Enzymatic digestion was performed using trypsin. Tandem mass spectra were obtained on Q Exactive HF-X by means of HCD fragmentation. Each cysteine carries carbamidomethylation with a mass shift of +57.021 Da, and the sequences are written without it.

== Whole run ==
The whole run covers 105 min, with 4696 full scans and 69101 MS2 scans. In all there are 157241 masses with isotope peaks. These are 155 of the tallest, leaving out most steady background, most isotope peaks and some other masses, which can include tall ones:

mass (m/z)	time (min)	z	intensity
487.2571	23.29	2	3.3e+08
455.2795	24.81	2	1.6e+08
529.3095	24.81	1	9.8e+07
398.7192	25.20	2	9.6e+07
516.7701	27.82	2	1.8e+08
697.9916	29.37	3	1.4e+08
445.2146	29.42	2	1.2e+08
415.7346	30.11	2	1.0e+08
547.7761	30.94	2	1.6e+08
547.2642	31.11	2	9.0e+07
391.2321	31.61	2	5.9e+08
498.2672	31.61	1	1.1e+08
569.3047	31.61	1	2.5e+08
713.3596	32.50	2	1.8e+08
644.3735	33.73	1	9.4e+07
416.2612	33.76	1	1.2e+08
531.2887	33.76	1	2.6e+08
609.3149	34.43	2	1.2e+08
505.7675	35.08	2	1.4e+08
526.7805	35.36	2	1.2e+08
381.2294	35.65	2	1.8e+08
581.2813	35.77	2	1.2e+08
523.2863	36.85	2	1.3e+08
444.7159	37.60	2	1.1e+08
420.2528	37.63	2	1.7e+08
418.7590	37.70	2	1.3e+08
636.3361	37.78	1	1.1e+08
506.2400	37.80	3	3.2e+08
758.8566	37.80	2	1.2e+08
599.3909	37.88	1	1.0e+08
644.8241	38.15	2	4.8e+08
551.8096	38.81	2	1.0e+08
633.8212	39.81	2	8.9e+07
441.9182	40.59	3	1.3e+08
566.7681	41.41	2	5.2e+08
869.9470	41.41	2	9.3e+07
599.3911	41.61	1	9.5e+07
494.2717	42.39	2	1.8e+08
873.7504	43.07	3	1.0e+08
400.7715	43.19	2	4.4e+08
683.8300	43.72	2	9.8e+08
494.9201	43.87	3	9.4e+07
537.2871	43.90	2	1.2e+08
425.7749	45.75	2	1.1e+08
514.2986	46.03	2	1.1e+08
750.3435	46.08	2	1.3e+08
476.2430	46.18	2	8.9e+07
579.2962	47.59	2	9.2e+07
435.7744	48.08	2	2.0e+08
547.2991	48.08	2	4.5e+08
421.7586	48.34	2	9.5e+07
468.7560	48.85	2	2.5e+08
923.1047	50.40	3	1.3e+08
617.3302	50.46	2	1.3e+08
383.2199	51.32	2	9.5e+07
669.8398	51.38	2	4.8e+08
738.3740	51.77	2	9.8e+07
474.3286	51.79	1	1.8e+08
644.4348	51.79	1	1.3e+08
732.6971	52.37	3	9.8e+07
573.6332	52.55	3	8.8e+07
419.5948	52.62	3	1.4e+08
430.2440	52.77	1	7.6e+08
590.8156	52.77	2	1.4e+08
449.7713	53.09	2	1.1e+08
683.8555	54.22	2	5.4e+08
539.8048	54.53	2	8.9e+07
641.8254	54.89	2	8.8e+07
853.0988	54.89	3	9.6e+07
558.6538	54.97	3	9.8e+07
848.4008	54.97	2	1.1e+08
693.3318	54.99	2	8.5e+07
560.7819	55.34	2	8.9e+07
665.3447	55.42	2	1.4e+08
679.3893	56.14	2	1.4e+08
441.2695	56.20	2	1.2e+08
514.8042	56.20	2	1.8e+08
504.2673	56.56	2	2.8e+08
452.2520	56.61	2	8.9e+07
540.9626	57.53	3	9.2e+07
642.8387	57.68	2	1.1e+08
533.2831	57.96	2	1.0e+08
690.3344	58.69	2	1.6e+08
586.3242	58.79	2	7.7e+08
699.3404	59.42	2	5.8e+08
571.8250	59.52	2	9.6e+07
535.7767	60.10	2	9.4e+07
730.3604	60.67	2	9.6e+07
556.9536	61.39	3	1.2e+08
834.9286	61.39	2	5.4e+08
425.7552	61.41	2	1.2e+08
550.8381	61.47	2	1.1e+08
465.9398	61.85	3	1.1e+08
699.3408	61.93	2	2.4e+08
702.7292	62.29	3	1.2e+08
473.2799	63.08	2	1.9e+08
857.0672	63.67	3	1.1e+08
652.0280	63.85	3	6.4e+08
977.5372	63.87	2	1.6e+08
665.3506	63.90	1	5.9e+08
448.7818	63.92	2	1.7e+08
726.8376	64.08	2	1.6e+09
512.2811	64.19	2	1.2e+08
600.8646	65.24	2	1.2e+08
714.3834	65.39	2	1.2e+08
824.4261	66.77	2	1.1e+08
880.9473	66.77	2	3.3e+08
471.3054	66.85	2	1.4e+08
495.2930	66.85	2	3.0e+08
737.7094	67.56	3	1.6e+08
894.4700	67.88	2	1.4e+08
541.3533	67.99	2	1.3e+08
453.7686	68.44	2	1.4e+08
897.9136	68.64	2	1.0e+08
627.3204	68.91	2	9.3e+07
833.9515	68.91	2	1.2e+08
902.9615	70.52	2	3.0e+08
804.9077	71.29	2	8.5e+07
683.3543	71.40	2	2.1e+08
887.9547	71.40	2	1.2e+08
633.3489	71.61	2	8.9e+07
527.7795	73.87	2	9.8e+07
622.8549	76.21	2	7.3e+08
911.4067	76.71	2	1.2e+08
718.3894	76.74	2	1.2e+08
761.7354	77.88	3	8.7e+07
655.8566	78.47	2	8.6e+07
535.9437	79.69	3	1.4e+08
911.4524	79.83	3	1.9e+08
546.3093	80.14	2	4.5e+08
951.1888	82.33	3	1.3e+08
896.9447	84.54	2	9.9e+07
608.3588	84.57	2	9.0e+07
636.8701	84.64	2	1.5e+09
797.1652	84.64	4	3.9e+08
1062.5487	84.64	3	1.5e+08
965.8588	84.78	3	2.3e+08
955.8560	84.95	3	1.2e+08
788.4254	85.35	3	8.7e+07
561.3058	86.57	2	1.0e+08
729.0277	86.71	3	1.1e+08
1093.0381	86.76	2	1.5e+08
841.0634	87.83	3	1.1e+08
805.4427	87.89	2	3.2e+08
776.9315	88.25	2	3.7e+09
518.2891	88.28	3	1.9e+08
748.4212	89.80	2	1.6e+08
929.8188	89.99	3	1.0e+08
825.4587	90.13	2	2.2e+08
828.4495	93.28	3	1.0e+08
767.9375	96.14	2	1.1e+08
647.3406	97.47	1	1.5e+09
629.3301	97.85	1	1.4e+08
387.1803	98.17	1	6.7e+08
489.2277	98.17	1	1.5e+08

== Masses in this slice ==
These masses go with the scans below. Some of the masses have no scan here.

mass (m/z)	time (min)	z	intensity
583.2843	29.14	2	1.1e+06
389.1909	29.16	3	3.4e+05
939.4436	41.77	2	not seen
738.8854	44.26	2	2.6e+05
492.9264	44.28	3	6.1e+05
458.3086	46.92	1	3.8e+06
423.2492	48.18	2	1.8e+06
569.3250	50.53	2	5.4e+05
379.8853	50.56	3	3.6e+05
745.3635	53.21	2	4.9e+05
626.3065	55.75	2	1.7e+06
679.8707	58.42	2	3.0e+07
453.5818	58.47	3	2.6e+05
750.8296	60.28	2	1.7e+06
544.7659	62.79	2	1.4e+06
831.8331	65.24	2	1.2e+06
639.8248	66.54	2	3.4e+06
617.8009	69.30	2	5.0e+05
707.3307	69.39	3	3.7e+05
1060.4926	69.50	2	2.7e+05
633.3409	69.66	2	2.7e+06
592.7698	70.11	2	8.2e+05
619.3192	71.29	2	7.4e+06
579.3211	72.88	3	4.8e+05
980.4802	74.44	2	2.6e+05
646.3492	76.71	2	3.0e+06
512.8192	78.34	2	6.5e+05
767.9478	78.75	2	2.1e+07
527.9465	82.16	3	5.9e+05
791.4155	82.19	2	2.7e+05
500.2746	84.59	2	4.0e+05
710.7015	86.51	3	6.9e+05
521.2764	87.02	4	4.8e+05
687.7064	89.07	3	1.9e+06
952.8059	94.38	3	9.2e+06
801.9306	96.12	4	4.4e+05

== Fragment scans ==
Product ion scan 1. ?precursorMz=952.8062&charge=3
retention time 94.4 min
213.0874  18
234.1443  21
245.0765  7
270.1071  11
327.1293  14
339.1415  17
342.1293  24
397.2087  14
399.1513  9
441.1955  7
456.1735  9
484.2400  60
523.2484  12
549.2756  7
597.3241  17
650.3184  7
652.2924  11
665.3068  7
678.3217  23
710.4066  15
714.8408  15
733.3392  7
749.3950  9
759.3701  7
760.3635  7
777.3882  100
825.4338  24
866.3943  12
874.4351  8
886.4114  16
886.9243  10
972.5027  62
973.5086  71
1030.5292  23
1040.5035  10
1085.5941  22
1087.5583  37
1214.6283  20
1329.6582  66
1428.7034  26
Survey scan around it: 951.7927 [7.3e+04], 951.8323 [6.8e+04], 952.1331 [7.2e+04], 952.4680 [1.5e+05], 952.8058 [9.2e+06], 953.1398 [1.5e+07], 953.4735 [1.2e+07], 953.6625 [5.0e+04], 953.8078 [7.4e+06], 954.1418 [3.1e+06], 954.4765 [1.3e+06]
Fragment matches:
234.1443 → y2
397.2087 → y3
484.2400 → y4
597.3241 → y5
710.4066 → y6
825.4338 → y7
972.5027 → y8
1085.5941 → y9
1214.6283 → y10
1329.6582 → y11
1040.5035 → y19^2
339.1415 → b3
549.2756 → b5
678.3217 → b6
777.3882 → b7
874.4351 → b8
973.5086 → b9
1030.5292 → b10
1087.5583 → b11
650.3184 → b13^2
714.8408 → b14^2
886.4114 → b17^2
759.3701 → b7-18
760.3635 → b7-17
749.3950 → a7
1428.7034 → p^2
213.0874 → internal PD
245.0765 → internal DE
270.1071 → internal GPD
327.1293 → internal GGPD
342.1293 → internal PDE
399.1513 → internal GPDE
441.1955 → internal PDEV
523.2484 → internal PVGGPD
Hits:
1) NSHPIEVPVGGPDEVDEIFDLISYSK | 99%

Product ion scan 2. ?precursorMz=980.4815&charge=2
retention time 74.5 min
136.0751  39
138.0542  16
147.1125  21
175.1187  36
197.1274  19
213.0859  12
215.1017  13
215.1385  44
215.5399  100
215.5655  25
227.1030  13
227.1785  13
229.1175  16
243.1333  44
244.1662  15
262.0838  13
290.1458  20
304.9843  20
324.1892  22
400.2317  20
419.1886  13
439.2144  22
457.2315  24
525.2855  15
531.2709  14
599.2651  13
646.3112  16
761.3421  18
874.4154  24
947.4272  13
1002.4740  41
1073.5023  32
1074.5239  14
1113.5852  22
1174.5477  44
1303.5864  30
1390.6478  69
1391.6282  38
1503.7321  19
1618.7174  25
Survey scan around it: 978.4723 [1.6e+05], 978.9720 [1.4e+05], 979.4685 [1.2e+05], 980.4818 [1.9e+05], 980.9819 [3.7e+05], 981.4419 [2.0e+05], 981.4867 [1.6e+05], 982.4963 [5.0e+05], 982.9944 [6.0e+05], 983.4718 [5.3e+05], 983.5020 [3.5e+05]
Fragment matches:
175.1187 → y1
290.1458 → y2
419.1886 → y3
646.3112 → y5
761.3421 → y6
874.4154 → y7
1002.4740 → y8
1073.5023 → y9
1174.5477 → y10
1303.5864 → y11
1390.6478 → y12
1503.7321 → y13
243.1333 → b2
457.2315 → b4
324.1892 → b3-18
439.2144 → b4-18
215.1385 → a2
215.1017 → internal VD
229.1175 → internal DL
Hits:
1) ELVDLSETAQLDNLEDR | 99%

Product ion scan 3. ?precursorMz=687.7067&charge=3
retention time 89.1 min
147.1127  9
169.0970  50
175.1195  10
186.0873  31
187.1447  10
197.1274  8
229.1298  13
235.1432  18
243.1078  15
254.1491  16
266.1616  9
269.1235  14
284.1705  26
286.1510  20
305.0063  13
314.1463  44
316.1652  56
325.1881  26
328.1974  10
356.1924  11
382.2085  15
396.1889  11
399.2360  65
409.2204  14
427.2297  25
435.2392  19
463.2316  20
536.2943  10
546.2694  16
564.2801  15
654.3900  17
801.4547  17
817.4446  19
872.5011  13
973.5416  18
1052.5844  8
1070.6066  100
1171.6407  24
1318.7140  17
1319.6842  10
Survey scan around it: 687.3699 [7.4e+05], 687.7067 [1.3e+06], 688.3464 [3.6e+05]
Fragment matches:
147.1127 → y1
284.1705 → y2
654.3900 → y6
801.4547 → y7
872.5011 → y8
973.5416 → y9
1070.6066 → y10
1171.6407 → y11
1318.7140 → y12
817.4446 → y15^2
186.0873 → b3
314.1463 → b5
427.2297 → b6
266.1616 → y2-18
1052.5844 → y10-18
409.2204 → b6-18
286.1510 → a5
399.2360 → a6
169.0970 → internal PA
243.1078 → internal GGAG
316.1652 → internal PAF
396.1889 → internal FFT
463.2316 → internal PAFF
564.2801 → internal PAFFT
Hits:
1) AGGAGIPAFFTPTAFGTVIHK at M+1 | 99%

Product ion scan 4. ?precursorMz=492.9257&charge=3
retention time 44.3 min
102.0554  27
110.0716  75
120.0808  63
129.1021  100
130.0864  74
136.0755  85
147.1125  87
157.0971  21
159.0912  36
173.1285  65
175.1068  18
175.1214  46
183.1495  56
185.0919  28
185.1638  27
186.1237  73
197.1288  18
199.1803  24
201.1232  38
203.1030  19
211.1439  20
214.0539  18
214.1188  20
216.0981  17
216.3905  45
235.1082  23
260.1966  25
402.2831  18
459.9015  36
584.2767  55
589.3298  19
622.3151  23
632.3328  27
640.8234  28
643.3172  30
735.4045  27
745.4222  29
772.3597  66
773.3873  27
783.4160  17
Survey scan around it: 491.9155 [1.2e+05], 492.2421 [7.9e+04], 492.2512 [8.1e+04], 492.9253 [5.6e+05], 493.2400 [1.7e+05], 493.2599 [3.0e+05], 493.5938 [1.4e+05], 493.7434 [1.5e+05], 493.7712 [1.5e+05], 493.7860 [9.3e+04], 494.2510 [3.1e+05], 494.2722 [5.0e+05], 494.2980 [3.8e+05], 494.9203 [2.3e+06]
Fragment matches:
147.1125 → y1
260.1966 → y2
584.2767 → y10^2
640.8234 → y11^2
459.9015 → y12^3
197.1288 → b2
129.1021 → y1-18
130.0864 → y1-17
102.0554 → immonium E
136.0755 → immonium Y
Hits:
1) VPLGGYEDEKELK | 90%

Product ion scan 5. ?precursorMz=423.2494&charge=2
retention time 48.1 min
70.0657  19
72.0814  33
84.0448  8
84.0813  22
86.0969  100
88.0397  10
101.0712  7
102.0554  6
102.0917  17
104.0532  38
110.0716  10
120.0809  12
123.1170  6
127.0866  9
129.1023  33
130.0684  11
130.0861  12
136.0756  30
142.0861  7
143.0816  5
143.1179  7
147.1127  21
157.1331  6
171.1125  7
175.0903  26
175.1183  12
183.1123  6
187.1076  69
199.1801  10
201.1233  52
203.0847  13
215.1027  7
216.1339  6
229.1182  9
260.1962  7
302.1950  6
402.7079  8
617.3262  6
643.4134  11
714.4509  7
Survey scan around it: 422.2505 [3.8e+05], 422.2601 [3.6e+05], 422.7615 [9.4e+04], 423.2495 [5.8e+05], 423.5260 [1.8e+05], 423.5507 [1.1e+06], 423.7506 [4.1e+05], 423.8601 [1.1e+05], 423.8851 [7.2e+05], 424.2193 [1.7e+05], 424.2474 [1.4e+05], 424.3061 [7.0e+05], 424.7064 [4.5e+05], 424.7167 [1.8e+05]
Fragment matches:
147.1127 → y1
260.1962 → y2
643.4134 → y6
714.4509 → y7
203.0847 → b2
129.1023 → y1-18
130.0861 → y1-17
175.0903 → a2
84.0448 → immonium Q-17
84.0813 → immonium K-17
86.0969 → immonium L/I
101.0712 → immonium Q
104.0532 → immonium M
Hits:
1) MAAALQLK | 99%

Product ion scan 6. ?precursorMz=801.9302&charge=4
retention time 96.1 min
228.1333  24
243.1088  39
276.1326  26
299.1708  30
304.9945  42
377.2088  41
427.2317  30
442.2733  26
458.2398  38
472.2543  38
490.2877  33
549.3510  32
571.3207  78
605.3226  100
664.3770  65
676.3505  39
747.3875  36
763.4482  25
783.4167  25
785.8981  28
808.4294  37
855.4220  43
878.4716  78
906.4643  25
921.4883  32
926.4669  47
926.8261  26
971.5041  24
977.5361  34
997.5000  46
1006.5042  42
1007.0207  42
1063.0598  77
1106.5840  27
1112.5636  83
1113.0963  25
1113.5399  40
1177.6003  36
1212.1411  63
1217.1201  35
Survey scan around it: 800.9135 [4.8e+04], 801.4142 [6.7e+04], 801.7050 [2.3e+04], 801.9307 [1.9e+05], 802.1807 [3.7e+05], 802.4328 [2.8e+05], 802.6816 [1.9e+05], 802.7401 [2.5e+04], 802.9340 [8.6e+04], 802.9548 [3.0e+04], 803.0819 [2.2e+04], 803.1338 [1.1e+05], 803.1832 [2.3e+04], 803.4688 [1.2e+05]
Fragment matches:
549.3510 → y4
664.3770 → y5
763.4482 → y6
878.4716 → y7
977.5361 → y8
1106.5840 → y9
785.8981 → y13^2
1063.0598 → y18^2
1212.1411 → y21^2
808.4294 → y21^3
926.8261 → y24^3
299.1708 → b3
427.2317 → b4
228.1333 → internal NI
243.1088 → internal NQ
Hits:
1) LANQQNIAQVLAELKEYATEVDVDFVRK | 90%

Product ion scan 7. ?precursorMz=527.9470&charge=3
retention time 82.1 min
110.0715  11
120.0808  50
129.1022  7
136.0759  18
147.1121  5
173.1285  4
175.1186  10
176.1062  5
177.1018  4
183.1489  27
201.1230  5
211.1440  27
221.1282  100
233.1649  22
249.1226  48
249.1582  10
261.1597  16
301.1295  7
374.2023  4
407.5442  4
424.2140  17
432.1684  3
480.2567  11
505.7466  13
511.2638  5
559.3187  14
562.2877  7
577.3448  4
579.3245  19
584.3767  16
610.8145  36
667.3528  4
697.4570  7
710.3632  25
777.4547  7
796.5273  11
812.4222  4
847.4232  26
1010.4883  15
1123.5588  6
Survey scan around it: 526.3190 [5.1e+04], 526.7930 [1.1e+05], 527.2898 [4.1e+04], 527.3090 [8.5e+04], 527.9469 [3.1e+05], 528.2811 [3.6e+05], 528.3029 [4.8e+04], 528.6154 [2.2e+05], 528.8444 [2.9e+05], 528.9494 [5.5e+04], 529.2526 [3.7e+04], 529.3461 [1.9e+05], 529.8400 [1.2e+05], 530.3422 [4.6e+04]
Fragment matches:
175.1186 → y1
480.2567 → y4
579.3245 → y5
710.3632 → y6
847.4232 → y7
424.2140 → y7^2
1010.4883 → y8
505.7466 → y8^2
1123.5588 → y9
562.2877 → y9^2
610.8145 → y10^2
407.5442 → y10^3
667.3528 → y11^2
249.1226 → b2
221.1282 → a2
183.1489 → internal IP-28
211.1440 → internal IP
233.1649 → internal FI-28
261.1597 → internal FI
301.1295 → internal YH
432.1684 → internal YHM
511.2638 → internal PLYH
110.0715 → immonium H
120.0808 → immonium F
136.0759 → immonium Y
Hits:
1) TFIPLYHMVAFSR | 99%

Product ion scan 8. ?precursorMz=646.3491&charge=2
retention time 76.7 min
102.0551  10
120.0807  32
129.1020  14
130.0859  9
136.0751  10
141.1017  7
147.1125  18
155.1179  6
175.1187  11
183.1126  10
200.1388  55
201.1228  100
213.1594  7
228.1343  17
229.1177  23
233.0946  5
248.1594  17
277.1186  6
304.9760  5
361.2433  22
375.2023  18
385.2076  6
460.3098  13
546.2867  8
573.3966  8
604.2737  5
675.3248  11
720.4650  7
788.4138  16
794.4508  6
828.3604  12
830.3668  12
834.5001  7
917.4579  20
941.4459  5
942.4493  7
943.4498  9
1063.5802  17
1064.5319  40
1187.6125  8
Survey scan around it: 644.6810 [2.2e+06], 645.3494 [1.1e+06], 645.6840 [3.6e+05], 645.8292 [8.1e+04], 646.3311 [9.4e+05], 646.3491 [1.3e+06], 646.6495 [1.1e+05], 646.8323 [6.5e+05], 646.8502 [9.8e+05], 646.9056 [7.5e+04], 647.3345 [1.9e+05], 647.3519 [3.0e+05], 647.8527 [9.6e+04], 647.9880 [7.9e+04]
Fragment matches:
147.1125 → y1
248.1594 → y2
361.2433 → y3
460.3098 → y4
573.3966 → y5
720.4650 → y6
834.5001 → y7
1063.5802 → y9
229.1177 → b2
129.1020 → y1-18
130.0859 → y1-17
201.1228 → a2
213.1594 → internal LV
375.2023 → internal NFL
120.0807 → immonium F
Hits:
1) DLDNNFLVLTK | 99%

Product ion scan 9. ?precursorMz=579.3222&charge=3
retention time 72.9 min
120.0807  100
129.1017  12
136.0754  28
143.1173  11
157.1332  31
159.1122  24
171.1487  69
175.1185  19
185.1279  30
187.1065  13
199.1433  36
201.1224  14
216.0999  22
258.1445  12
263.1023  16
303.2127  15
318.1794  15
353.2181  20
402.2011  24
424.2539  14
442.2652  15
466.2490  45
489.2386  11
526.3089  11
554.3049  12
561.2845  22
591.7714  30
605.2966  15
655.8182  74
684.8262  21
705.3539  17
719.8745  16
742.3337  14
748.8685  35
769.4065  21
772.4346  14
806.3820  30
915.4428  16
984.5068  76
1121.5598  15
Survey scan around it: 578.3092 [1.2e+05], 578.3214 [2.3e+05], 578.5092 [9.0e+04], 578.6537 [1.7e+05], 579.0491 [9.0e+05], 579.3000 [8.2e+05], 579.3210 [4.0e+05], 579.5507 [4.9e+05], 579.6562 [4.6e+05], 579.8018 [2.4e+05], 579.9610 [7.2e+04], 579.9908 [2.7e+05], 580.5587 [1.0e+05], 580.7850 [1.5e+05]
Fragment matches:
175.1185 → y1
489.2386 → y5
772.4346 → y8
984.5068 → y10
1121.5598 → y11
561.2845 → y11^2
719.8745 → y14^2
769.4065 → y15^2
199.1433 → b2
171.1487 → a2
318.1794 → internal VAF
120.0807 → immonium F
Hits:
1) VVVAFVHPDLGIGGAER | 90%

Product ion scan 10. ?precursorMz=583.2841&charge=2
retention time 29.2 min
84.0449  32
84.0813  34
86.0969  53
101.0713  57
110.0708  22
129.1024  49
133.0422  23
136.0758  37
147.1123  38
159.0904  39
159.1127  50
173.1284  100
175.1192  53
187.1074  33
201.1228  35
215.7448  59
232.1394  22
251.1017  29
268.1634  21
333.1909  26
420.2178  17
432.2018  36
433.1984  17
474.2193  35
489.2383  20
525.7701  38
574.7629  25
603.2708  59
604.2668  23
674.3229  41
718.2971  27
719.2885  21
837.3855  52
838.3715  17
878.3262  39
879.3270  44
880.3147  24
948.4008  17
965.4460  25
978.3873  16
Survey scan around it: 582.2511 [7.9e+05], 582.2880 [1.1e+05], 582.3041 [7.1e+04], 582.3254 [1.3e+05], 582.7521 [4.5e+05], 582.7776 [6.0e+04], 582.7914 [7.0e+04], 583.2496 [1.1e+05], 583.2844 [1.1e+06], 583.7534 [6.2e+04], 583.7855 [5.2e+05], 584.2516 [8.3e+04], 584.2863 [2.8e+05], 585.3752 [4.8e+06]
Fragment matches:
175.1192 → y1
232.1394 → y2
489.2383 → y5
674.3229 → y7
837.3855 → y8
965.4460 → y9
201.1228 → b2
474.2193 → y9-18^2
173.1284 → a2
574.7629 → p-17^2
84.0449 → immonium E-18
86.0969 → immonium L/I
101.0713 → immonium Q
136.0758 → immonium Y
Hits:
1) SIQYANGAEGR | 99%

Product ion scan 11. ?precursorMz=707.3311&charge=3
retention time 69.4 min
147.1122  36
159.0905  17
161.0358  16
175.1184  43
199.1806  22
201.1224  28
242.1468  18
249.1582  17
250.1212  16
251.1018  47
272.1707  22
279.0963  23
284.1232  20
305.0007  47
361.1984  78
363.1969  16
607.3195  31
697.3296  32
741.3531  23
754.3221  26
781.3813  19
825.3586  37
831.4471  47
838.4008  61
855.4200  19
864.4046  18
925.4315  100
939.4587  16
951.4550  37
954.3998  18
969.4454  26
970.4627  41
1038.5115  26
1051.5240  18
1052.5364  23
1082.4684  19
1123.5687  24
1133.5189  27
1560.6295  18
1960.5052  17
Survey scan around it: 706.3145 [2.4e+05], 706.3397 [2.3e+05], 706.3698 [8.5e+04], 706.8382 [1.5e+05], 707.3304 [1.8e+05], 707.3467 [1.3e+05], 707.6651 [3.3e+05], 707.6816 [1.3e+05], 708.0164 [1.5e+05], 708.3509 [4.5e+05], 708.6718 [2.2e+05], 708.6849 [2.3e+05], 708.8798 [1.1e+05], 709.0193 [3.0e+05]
Fragment matches:
175.1184 → y1
272.1707 → y2
607.3195 → y5
781.3813 → y7
838.4008 → y8
925.4315 → y9
1038.5115 → y10
754.3221 → b6
825.3586 → b7
954.3998 → b8
1082.4684 → b9
Hits:
1) CPYGLYAEQLSGSSFTSPR | 99%

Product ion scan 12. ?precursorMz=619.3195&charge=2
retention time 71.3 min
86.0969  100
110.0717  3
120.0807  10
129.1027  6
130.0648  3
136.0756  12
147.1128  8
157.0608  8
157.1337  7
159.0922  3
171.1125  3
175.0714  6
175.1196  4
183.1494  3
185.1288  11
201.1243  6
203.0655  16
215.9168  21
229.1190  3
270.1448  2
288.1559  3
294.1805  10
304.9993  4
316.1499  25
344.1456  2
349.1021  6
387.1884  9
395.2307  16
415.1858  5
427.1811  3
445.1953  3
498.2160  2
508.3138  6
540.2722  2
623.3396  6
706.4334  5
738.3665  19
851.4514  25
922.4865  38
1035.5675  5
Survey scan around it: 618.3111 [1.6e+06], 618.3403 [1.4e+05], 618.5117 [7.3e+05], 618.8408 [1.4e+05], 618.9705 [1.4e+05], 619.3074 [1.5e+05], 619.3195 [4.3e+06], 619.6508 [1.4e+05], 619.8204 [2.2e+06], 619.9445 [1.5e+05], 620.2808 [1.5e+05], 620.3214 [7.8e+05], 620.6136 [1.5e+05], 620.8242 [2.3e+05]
Fragment matches:
147.1128 → y1
294.1805 → y2
395.2307 → y3
508.3138 → y4
623.3396 → y5
738.3665 → y6
851.4514 → y7
922.4865 → y8
1035.5675 → y9
203.0655 → b2
316.1499 → b3
387.1884 → b4
129.1027 → y1-18
175.0714 → a2
288.1559 → a3
157.1337 → internal IA-28
185.1288 → internal IA
201.1243 → internal DI-28
229.1190 → internal DI
344.1456 → internal LDD
445.1953 → internal DDIT
86.0969 → immonium L/I
120.0807 → immonium F
Hits:
1) SDIALDDITFK | 99%

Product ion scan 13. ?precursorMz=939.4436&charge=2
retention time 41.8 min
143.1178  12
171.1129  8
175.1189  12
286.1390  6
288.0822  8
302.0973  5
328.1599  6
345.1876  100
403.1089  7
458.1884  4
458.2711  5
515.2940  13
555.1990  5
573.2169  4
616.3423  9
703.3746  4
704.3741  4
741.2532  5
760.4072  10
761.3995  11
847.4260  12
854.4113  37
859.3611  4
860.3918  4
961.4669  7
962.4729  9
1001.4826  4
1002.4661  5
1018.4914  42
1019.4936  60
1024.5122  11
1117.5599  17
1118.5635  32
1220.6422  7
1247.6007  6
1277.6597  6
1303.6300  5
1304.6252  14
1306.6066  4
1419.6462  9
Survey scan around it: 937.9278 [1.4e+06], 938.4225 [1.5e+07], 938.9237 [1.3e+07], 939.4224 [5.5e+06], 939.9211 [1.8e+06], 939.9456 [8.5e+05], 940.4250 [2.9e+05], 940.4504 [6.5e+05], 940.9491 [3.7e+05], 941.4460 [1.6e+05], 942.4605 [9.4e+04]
Fragment matches:
175.1189 → y1
1018.4914 → y8
860.3918 → b8
Hits:
1) ELQTTSEAEQQTELDR | 60%
2) something unlisted | 40%

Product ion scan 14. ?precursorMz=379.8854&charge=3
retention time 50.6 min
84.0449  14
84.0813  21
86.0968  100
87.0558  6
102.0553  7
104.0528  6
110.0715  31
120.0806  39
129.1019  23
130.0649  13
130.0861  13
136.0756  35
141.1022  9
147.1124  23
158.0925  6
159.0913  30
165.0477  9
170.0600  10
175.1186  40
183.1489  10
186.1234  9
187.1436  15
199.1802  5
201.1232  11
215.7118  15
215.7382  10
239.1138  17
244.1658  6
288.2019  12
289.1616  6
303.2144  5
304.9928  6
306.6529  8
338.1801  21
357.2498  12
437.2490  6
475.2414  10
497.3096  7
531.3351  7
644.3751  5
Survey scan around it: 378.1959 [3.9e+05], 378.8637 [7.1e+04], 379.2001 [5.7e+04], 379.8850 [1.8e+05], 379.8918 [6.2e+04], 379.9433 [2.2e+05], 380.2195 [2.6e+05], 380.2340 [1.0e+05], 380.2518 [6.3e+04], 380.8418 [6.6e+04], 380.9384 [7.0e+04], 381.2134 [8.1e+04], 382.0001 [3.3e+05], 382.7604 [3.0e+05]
Fragment matches:
147.1124 → y1
357.2498 → y3
239.1138 → b2
338.1801 → b3
437.2490 → b4
129.1019 → y1-18
130.0861 → y1-17
497.3096 → y5-18
84.0813 → immonium K-17
86.0968 → immonium L/I
110.0715 → immonium H
159.0913 → immonium W
Hits:
1) THVVWGTPLK | 99%

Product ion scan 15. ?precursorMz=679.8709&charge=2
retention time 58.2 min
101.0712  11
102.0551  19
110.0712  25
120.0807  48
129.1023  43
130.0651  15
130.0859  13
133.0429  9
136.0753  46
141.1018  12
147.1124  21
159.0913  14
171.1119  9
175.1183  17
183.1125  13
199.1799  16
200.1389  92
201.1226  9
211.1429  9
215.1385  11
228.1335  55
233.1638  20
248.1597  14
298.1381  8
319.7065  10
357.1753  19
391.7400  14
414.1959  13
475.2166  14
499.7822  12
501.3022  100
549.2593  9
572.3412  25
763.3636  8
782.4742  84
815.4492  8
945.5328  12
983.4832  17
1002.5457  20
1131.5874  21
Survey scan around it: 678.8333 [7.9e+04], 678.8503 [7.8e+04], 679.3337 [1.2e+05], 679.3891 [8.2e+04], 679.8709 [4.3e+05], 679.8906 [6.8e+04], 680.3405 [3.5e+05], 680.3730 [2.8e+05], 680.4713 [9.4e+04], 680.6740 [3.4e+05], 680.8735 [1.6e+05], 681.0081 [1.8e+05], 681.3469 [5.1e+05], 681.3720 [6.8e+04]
Fragment matches:
147.1124 → y1
248.1597 → y2
501.3022 → y5
572.3412 → y6
782.4742 → y8
391.7400 → y8^2
945.5328 → y9
1131.5874 → y11
228.1335 → b2
357.1753 → b3
414.1959 → b4
129.1023 → y1-18
130.0859 → y1-17
200.1389 → a2
183.1125 → internal VT-18
201.1226 → internal VT
211.1429 → internal PL
102.0551 → immonium E
136.0753 → immonium Y
Hits:
1) NLEGYPLAPGVTK | 99%

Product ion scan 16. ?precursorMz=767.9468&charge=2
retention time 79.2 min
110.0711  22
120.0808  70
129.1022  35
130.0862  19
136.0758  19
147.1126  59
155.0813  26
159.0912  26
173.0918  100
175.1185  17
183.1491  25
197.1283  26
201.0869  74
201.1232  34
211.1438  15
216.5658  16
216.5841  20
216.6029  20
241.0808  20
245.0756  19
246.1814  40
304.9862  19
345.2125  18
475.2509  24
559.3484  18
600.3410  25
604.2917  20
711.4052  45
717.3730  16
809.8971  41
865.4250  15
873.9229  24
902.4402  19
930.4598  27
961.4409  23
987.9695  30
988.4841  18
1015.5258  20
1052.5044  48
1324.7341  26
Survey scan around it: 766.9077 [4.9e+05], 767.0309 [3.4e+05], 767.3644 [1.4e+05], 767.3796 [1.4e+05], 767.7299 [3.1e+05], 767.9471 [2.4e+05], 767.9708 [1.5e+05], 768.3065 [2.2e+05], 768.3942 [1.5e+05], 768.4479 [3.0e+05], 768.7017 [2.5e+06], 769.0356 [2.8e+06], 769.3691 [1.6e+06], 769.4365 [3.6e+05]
Fragment matches:
147.1126 → y1
345.2125 → y3
902.4402 → y9
1015.5258 → y10
1324.7341 → y13
711.4052 → y14^2
211.1438 → b2
129.1022 → y1-18
130.0862 → y1-17
183.1491 → a2
Hits:
1) LPPVILASLGNDPTK | 90%
Likely interfering peptide: AEEDLQSIRDSVDELENDVK, charge 3, m/z 768.70; its peaks: b2 201.0869, y2 246.1814, y4 475.2509, y5 604.2917, y6 717.3730, y8 961.4409

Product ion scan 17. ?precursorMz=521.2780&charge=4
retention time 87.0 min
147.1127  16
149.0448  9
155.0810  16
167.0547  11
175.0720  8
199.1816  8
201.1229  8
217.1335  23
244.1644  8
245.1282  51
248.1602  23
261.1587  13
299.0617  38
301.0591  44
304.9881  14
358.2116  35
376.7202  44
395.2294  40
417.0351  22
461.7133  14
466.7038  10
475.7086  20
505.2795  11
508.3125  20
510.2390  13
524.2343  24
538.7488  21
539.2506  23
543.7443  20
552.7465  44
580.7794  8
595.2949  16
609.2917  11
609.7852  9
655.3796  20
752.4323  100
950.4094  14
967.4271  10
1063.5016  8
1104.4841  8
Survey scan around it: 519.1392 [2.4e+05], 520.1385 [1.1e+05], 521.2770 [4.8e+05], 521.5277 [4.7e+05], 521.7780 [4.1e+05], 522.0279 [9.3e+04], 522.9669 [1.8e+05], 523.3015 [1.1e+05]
Fragment matches:
147.1127 → y1
248.1602 → y2
395.2294 → y3
508.3125 → y4
655.3796 → y5
752.4323 → y6
376.7202 → y6^2
155.0810 → b2
967.4271 → b10
1104.4841 → b11
552.7465 → b11^2
609.2917 → b12^2
543.7443 → b11-18^2
175.0720 → internal SS
217.1335 → internal PF-28
245.1282 → internal PF
261.1587 → internal FI
358.2116 → internal IPF
505.2795 → internal PFIF
Hits:
1) GPSSEAMHLGHLIPFIFTK | 99%

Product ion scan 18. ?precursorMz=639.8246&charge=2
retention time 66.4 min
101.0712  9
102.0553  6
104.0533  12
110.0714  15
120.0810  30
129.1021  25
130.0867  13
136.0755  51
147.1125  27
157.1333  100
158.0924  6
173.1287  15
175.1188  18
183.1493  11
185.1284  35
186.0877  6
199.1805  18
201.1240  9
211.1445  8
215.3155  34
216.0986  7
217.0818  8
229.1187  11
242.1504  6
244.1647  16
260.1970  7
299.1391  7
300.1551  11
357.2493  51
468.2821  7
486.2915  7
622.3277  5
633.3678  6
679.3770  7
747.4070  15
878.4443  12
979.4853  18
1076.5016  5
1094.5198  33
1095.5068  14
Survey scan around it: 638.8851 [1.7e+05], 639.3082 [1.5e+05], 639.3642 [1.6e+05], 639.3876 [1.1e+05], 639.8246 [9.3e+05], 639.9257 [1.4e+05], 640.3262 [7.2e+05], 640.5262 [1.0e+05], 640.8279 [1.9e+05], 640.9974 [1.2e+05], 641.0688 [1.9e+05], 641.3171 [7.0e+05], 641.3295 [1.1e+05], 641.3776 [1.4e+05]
Fragment matches:
147.1125 → y1
260.1970 → y2
357.2493 → y3
486.2915 → y4
747.4070 → y6
878.4443 → y7
979.4853 → y8
1094.5198 → y9
185.1284 → b2
300.1551 → b3
129.1021 → y1-18
130.0867 → y1-17
468.2821 → y4-18
1076.5016 → y9-18
157.1333 → a2
183.1493 → internal PI-28
201.1240 → internal LD-28
211.1445 → internal PI
217.0818 → internal DT
229.1187 → internal LD
102.0553 → immonium E
104.0533 → immonium M
120.0810 → immonium F
Hits:
1) ALDTMNFEPIK | 99%

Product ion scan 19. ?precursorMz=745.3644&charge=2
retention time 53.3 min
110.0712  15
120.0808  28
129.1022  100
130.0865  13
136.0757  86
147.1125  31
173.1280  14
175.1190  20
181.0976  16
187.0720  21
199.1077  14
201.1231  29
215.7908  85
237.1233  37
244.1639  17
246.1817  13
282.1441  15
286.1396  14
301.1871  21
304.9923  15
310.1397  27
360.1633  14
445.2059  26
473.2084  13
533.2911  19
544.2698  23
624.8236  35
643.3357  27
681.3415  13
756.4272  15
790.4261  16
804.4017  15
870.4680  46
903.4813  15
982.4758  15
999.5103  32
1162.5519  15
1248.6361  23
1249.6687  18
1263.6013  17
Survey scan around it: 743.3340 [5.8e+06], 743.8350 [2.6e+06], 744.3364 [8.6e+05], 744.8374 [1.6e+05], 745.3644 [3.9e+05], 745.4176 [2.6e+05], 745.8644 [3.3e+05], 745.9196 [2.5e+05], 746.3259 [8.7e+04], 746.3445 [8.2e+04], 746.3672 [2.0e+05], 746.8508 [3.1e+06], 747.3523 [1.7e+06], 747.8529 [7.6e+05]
Fragment matches:
147.1125 → y1
244.1639 → y2
301.1871 → y3
544.2698 → y5
643.3357 → y6
756.4272 → y7
870.4680 → y8
999.5103 → y9
1162.5519 → y10
1263.6013 → y11
129.1022 → y1-18
130.0865 → y1-17
982.4758 → y9-17
310.1397 → b3-18
473.2084 → b4-18
199.1077 → a2
187.0720 → internal EG
136.0757 → immonium Y
Hits:
1) EPTYENLVNEGPK | 99%

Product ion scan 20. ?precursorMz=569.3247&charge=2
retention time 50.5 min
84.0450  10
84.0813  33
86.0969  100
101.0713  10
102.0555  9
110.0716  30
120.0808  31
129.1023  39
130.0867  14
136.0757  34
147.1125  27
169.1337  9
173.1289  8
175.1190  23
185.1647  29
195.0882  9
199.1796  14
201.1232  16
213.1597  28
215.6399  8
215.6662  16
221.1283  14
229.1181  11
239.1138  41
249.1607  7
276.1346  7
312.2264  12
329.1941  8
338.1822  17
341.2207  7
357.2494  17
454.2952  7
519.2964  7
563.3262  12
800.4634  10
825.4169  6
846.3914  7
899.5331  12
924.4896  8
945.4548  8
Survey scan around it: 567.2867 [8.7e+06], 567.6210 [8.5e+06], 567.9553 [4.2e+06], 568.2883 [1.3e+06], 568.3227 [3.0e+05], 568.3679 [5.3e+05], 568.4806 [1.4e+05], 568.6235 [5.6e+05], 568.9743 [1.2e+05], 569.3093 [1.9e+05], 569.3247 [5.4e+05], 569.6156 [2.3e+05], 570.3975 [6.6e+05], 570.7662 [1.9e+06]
Same neutral mass as scan 14, in a different charge state and at about the same time. The peaks in common include scan 14's b2, b3, y1 and y3.
Fragment matches:
147.1125 → y1
357.2494 → y3
800.4634 → y7
899.5331 → y8
239.1138 → b2
338.1822 → b3
129.1023 → y1-18
130.0867 → y1-17
249.1607 → y5-18^2
84.0813 → immonium K-17
86.0969 → immonium L/I
110.0716 → immonium H
Hits:
1) THVVWGTPLK | 90%

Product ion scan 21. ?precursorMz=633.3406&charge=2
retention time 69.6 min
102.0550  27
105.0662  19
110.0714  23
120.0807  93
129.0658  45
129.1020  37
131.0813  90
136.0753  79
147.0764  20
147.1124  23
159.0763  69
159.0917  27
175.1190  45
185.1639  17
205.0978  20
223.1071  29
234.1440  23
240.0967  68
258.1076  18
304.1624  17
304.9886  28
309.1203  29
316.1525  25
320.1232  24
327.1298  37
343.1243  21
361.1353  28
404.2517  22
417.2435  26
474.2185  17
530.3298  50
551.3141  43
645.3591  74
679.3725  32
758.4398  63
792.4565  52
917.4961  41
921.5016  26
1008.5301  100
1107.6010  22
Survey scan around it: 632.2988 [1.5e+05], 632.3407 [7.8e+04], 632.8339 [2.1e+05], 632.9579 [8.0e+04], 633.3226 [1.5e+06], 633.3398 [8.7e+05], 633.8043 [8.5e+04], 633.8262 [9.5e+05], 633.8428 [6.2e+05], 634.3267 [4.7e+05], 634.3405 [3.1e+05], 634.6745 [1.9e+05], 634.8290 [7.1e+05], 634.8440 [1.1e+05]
Fragment matches:
147.1124 → y1
234.1440 → y2
404.2517 → y4
551.3141 → y5
679.3725 → y6
792.4565 → y7
1107.6010 → y10
159.0763 → b2
361.1353 → b4
474.2185 → b5
129.1020 → y1-18
343.1243 → b4-18
131.0813 → a2
120.0807 → immonium F
Hits:
1) SASDIIQFGLSK | 99%

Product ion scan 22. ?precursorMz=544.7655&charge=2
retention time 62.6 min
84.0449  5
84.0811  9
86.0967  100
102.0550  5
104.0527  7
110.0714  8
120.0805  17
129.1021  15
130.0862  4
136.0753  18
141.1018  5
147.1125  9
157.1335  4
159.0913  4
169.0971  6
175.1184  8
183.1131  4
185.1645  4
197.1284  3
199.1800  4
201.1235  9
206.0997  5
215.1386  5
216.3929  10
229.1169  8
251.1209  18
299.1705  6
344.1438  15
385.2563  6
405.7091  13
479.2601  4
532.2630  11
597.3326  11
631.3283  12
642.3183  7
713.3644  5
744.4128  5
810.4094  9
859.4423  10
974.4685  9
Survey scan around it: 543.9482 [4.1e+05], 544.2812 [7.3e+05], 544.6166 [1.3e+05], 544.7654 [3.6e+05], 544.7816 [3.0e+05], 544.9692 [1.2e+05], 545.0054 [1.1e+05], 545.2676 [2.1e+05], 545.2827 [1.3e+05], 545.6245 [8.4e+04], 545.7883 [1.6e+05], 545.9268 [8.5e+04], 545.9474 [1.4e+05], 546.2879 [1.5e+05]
Fragment matches:
147.1125 → y1
479.2601 → y5
642.3183 → y6
713.3644 → y7
810.4094 → y8
405.7091 → y8^2
129.1021 → y1-18
130.0862 → y1-17
201.1235 → y2-17
251.1209 → a2
84.0811 → immonium K-17
104.0527 → immonium M
120.0805 → immonium F
136.0753 → immonium Y
Hits:
1) MFPAYGFGAK | 95%
Likely interfering peptide: IDDLVNWGR, charge 2, m/z 544.28; its peaks: y1 175.1184, b2 229.1169, b3 344.1438, y4 532.2630, y5 631.3283, y6 744.4128, y7 859.4423, y8 974.4685

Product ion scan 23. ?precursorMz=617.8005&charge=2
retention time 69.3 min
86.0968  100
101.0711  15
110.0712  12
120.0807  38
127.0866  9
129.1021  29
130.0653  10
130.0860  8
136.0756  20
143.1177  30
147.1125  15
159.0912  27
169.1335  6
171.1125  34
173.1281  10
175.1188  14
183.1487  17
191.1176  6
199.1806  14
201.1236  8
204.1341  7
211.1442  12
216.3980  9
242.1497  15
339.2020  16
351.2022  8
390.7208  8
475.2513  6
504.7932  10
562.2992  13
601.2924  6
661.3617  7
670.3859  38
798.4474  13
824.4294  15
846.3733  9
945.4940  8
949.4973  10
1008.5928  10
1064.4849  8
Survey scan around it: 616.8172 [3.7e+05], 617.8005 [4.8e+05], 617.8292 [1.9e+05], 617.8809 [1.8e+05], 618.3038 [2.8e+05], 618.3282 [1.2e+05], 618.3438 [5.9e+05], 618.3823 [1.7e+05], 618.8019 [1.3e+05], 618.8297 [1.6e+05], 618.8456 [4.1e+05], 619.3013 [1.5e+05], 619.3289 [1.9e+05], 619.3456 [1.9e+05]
Fragment matches:
147.1125 → y1
204.1341 → y2
351.2022 → y3
601.2924 → y5
846.3733 → y7
1064.4849 → y9
171.1125 → b2
242.1497 → b3
129.1021 → y1-18
130.0860 → y1-17
143.1177 → a2
120.0807 → immonium F
136.0756 → immonium Y
Hits:
1) VAAFNMSYFGK | 99%

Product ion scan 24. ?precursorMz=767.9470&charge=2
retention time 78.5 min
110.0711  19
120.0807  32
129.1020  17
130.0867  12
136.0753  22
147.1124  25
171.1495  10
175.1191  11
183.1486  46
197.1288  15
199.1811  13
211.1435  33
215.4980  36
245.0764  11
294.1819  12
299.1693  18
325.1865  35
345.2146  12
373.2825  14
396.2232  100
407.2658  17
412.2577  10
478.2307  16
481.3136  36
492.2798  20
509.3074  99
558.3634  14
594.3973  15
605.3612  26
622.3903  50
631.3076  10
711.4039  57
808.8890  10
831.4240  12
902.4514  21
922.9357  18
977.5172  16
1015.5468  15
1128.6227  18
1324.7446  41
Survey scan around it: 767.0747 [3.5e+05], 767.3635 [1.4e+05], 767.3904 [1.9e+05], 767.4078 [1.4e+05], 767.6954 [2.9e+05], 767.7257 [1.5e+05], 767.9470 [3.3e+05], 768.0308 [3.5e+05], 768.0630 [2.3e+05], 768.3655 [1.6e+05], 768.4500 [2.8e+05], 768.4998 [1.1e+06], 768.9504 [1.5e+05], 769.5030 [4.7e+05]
Same precursor as scan 16. Shared peaks include scan 16's b2, y1, y3, y9, y10, y13 and y14^2.
Fragment matches:
147.1124 → y1
345.2146 → y3
631.3076 → y6
831.4240 → y8
902.4514 → y9
1015.5468 → y10
1128.6227 → y11
1324.7446 → y13
711.4039 → y14^2
211.1435 → b2
407.2658 → b4
129.1020 → y1-18
130.0867 → y1-17
183.1486 → a2
294.1819 → internal PPV
Hits:
1) LPPVILASLGNDPTK | 99%

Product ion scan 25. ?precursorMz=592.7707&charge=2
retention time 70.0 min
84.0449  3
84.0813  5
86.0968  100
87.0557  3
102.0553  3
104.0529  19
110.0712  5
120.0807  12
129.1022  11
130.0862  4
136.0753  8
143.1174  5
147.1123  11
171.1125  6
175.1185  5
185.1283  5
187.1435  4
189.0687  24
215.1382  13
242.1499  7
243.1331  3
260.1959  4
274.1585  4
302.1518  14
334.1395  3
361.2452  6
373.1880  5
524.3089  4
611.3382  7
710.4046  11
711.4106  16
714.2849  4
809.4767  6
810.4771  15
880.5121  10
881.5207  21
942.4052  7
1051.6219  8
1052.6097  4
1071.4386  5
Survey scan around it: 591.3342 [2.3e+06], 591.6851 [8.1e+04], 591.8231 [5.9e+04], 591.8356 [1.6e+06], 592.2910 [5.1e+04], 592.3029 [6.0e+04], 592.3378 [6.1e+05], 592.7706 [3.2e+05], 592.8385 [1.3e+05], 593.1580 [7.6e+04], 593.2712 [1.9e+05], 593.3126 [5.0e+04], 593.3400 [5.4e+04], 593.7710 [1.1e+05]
Fragment matches:
147.1123 → y1
714.2849 → y5
942.4052 → y7
1071.4386 → y8
243.1331 → b2
129.1022 → y1-18
130.0862 → y1-17
215.1382 → a2
84.0449 → immonium E-18
84.0813 → immonium K-17
86.0968 → immonium L/I
102.0553 → immonium E
104.0529 → immonium M
120.0807 → immonium F
Hits:
1) IEDLCEMFK | 98%
Likely interfering peptide: MGIAVVSYTLK, charge 2, m/z 591.33; its peaks: b2 189.0687, y2 260.1959, b3 302.1518, y3 361.2452, b4 373.1880, y4 524.3089, y5 611.3382, y6 710.4046, y7 809.4767, y8 880.5121

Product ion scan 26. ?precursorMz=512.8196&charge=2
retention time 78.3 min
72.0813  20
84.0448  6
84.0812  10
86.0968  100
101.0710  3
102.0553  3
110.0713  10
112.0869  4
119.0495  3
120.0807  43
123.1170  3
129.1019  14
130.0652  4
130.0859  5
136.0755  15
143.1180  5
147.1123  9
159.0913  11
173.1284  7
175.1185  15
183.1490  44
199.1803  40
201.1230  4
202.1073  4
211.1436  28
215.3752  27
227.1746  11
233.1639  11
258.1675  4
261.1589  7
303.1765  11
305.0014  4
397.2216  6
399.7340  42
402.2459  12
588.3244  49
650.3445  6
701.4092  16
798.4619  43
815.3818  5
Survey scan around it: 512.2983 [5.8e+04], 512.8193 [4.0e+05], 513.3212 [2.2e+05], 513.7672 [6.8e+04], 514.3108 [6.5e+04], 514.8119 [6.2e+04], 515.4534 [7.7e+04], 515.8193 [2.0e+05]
Fragment matches:
175.1185 → y1
303.1765 → y3
402.2459 → y4
588.3244 → y5
701.4092 → y6
798.4619 → y7
399.7340 → y7^2
227.1746 → b2
199.1803 → a2
183.1490 → internal LP-28
211.1436 → internal LP
397.2216 → internal PLW
72.0813 → immonium V
86.0968 → immonium L/I
112.0869 → immonium R-17
159.0913 → immonium W
Hits:
1) LLPLWVGAR | 99%

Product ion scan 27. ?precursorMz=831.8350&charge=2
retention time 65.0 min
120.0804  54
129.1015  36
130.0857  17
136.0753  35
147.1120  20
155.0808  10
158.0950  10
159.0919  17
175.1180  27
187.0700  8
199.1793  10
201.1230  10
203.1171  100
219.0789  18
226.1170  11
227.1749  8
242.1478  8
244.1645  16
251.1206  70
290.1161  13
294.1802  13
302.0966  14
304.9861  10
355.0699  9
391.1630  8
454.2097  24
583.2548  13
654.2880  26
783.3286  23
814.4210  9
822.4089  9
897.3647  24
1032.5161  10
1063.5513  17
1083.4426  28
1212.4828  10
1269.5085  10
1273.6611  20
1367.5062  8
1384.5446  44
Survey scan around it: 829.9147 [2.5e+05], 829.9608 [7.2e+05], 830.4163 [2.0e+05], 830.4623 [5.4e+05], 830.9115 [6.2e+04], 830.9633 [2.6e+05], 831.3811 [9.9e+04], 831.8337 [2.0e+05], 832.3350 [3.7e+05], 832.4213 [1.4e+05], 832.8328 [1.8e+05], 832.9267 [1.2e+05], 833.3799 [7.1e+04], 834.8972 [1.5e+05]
Fragment matches:
147.1120 → y1
294.1802 → y2
454.2097 → y3
583.2548 → y4
654.2880 → y5
783.3286 → y6
897.3647 → y7
1083.4426 → y8
1212.4828 → y9
1269.5085 → y10
1384.5446 → y11
129.1015 → y1-18
130.0857 → y1-17
1367.5062 → y11-17
251.1206 → a2
187.0700 → internal GE
302.0966 → internal N(+0.98)GE
120.0804 → immonium F
159.0919 → immonium W
Hits:
1) FMN(+0.98)GEWNEAECFK | 90%

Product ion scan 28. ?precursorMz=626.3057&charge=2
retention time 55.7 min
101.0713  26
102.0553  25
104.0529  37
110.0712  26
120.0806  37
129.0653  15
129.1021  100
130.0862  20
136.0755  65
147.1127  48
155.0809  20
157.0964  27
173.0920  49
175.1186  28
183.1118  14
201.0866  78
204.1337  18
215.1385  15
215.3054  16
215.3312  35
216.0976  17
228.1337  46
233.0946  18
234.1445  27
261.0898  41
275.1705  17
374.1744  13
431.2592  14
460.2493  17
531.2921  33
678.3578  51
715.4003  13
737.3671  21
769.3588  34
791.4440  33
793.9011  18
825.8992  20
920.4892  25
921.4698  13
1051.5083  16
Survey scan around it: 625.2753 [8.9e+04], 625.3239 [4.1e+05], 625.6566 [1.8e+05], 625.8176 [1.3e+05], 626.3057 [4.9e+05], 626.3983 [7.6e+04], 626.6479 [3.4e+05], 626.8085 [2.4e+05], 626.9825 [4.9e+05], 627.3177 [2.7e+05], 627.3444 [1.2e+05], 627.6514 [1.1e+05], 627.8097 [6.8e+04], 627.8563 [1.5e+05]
Fragment matches:
147.1127 → y1
460.2493 → y4
531.2921 → y5
678.3578 → y6
791.4440 → y7
920.4892 → y8
1051.5083 → y9
201.0866 → b2
129.1021 → y1-18
130.0862 → y1-17
173.0920 → a2
374.1744 → internal MEL
101.0713 → immonium Q
102.0553 → immonium E
104.0529 → immonium M
120.0806 → immonium F
Hits:
1) AEMELFANQAK | 99%

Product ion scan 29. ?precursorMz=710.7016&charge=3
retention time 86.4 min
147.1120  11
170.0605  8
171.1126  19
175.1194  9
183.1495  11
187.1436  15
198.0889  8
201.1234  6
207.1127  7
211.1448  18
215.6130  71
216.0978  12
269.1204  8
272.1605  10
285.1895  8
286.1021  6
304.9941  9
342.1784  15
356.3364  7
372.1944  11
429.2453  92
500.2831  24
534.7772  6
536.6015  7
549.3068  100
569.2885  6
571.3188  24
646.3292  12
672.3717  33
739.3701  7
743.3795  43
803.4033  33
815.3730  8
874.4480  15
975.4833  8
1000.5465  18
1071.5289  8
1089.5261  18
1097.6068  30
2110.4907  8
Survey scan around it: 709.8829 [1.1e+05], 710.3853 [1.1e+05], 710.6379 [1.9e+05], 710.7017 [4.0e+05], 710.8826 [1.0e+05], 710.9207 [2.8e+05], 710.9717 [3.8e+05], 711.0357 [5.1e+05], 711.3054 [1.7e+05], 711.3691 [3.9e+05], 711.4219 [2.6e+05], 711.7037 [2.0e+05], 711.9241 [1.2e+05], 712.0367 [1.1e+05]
Fragment matches:
147.1120 → y1
429.2453 → y4
500.2831 → y5
571.3188 → y6
672.3717 → y7
803.4033 → y8
874.4480 → y9
975.4833 → y10
1089.5261 → y11
171.1126 → b2
272.1605 → b3
1071.5289 → y11-18
569.2885 → b6-18
342.1784 → internal INN
Hits:
1) AVTDSINNLLNTAMTAAPGQK | 99%

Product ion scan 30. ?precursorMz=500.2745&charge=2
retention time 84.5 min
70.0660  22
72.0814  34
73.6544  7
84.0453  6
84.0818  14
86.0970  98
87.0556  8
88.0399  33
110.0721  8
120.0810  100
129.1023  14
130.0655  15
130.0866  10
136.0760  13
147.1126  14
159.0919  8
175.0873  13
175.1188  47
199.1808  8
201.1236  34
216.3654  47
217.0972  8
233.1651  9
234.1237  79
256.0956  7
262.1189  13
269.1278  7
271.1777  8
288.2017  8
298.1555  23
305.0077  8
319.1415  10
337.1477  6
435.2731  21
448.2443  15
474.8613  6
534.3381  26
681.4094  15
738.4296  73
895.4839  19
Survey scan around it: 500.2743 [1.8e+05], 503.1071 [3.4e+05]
Fragment matches:
175.1188 → y1
288.2017 → y2
435.2731 → y3
534.3381 → y4
681.4094 → y5
738.4296 → y6
262.1189 → b2
319.1415 → b3
271.1777 → y2-17
87.0556 → a1
234.1237 → a2
72.0814 → immonium V
86.0970 → immonium L/I
120.0810 → immonium F
Hits:
1) NFGFVFLR | 99%

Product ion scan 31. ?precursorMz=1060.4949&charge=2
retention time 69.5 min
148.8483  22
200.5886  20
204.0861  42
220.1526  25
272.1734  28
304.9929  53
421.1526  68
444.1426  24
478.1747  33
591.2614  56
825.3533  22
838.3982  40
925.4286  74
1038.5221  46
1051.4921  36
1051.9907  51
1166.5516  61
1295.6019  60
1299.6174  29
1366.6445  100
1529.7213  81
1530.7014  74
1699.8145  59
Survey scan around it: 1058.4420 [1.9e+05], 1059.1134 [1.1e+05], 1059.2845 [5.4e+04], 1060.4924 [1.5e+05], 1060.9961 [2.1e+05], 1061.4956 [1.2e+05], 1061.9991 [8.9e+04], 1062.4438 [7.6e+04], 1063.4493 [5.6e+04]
Same neutral mass as scan 11, at another charge and at about the same time. Recurring here: scan 11's b7, y2, y8, y9 and y10.
Fragment matches:
272.1734 → y2
838.3982 → y8
925.4286 → y9
1038.5221 → y10
1166.5516 → y11
1295.6019 → y12
1366.6445 → y13
1529.7213 → y14
1699.8145 → y16
421.1526 → b3
478.1747 → b4
591.2614 → b5
825.3533 → b7
1051.4921 → p-18^2
1051.9907 → p-17^2
Hits:
1) CPYGLYAEQLSGSSFTSPR | 99%

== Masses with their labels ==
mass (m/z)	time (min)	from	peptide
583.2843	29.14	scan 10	SIQYANGAEGR
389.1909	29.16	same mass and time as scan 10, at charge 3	SIQYANGAEGR
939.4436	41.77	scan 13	ELQTTSEAEQQTELDR (uncertain)
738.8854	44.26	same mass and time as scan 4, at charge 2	VPLGGYEDEKELK
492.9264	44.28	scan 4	VPLGGYEDEKELK
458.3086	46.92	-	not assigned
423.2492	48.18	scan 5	MAAALQLK
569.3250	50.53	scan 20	THVVWGTPLK
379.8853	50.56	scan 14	THVVWGTPLK
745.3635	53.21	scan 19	EPTYENLVNEGPK
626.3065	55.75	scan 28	AEMELFANQAK
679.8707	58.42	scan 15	NLEGYPLAPGVTK
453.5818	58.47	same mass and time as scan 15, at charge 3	NLEGYPLAPGVTK
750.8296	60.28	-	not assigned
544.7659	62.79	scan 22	MFPAYGFGAK
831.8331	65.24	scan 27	FMN(+0.98)GEWNEAECFK
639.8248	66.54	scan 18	ALDTMNFEPIK
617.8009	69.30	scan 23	VAAFNMSYFGK
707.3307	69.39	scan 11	CPYGLYAEQLSGSSFTSPR
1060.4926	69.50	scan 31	CPYGLYAEQLSGSSFTSPR
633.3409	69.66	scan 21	SASDIIQFGLSK
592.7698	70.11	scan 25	IEDLCEMFK
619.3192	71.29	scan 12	SDIALDDITFK
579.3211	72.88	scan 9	VVVAFVHPDLGIGGAER
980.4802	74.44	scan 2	ELVDLSETAQLDNLEDR
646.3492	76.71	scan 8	DLDNNFLVLTK
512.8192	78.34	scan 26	LLPLWVGAR
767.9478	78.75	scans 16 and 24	LPPVILASLGNDPTK
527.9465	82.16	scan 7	TFIPLYHMVAFSR
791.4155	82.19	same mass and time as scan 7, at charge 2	TFIPLYHMVAFSR
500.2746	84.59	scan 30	NFGFVFLR
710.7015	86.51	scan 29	AVTDSINNLLNTAMTAAPGQK
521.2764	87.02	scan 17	GPSSEAMHLGHLIPFIFTK
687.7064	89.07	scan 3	AGGAGIPAFFTPTAFGTVIHK at M+1
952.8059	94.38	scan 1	NSHPIEVPVGGPDEVDEIFDLISYSK
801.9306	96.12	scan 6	LANQQNIAQVLAELKEYATEVDVDFVRK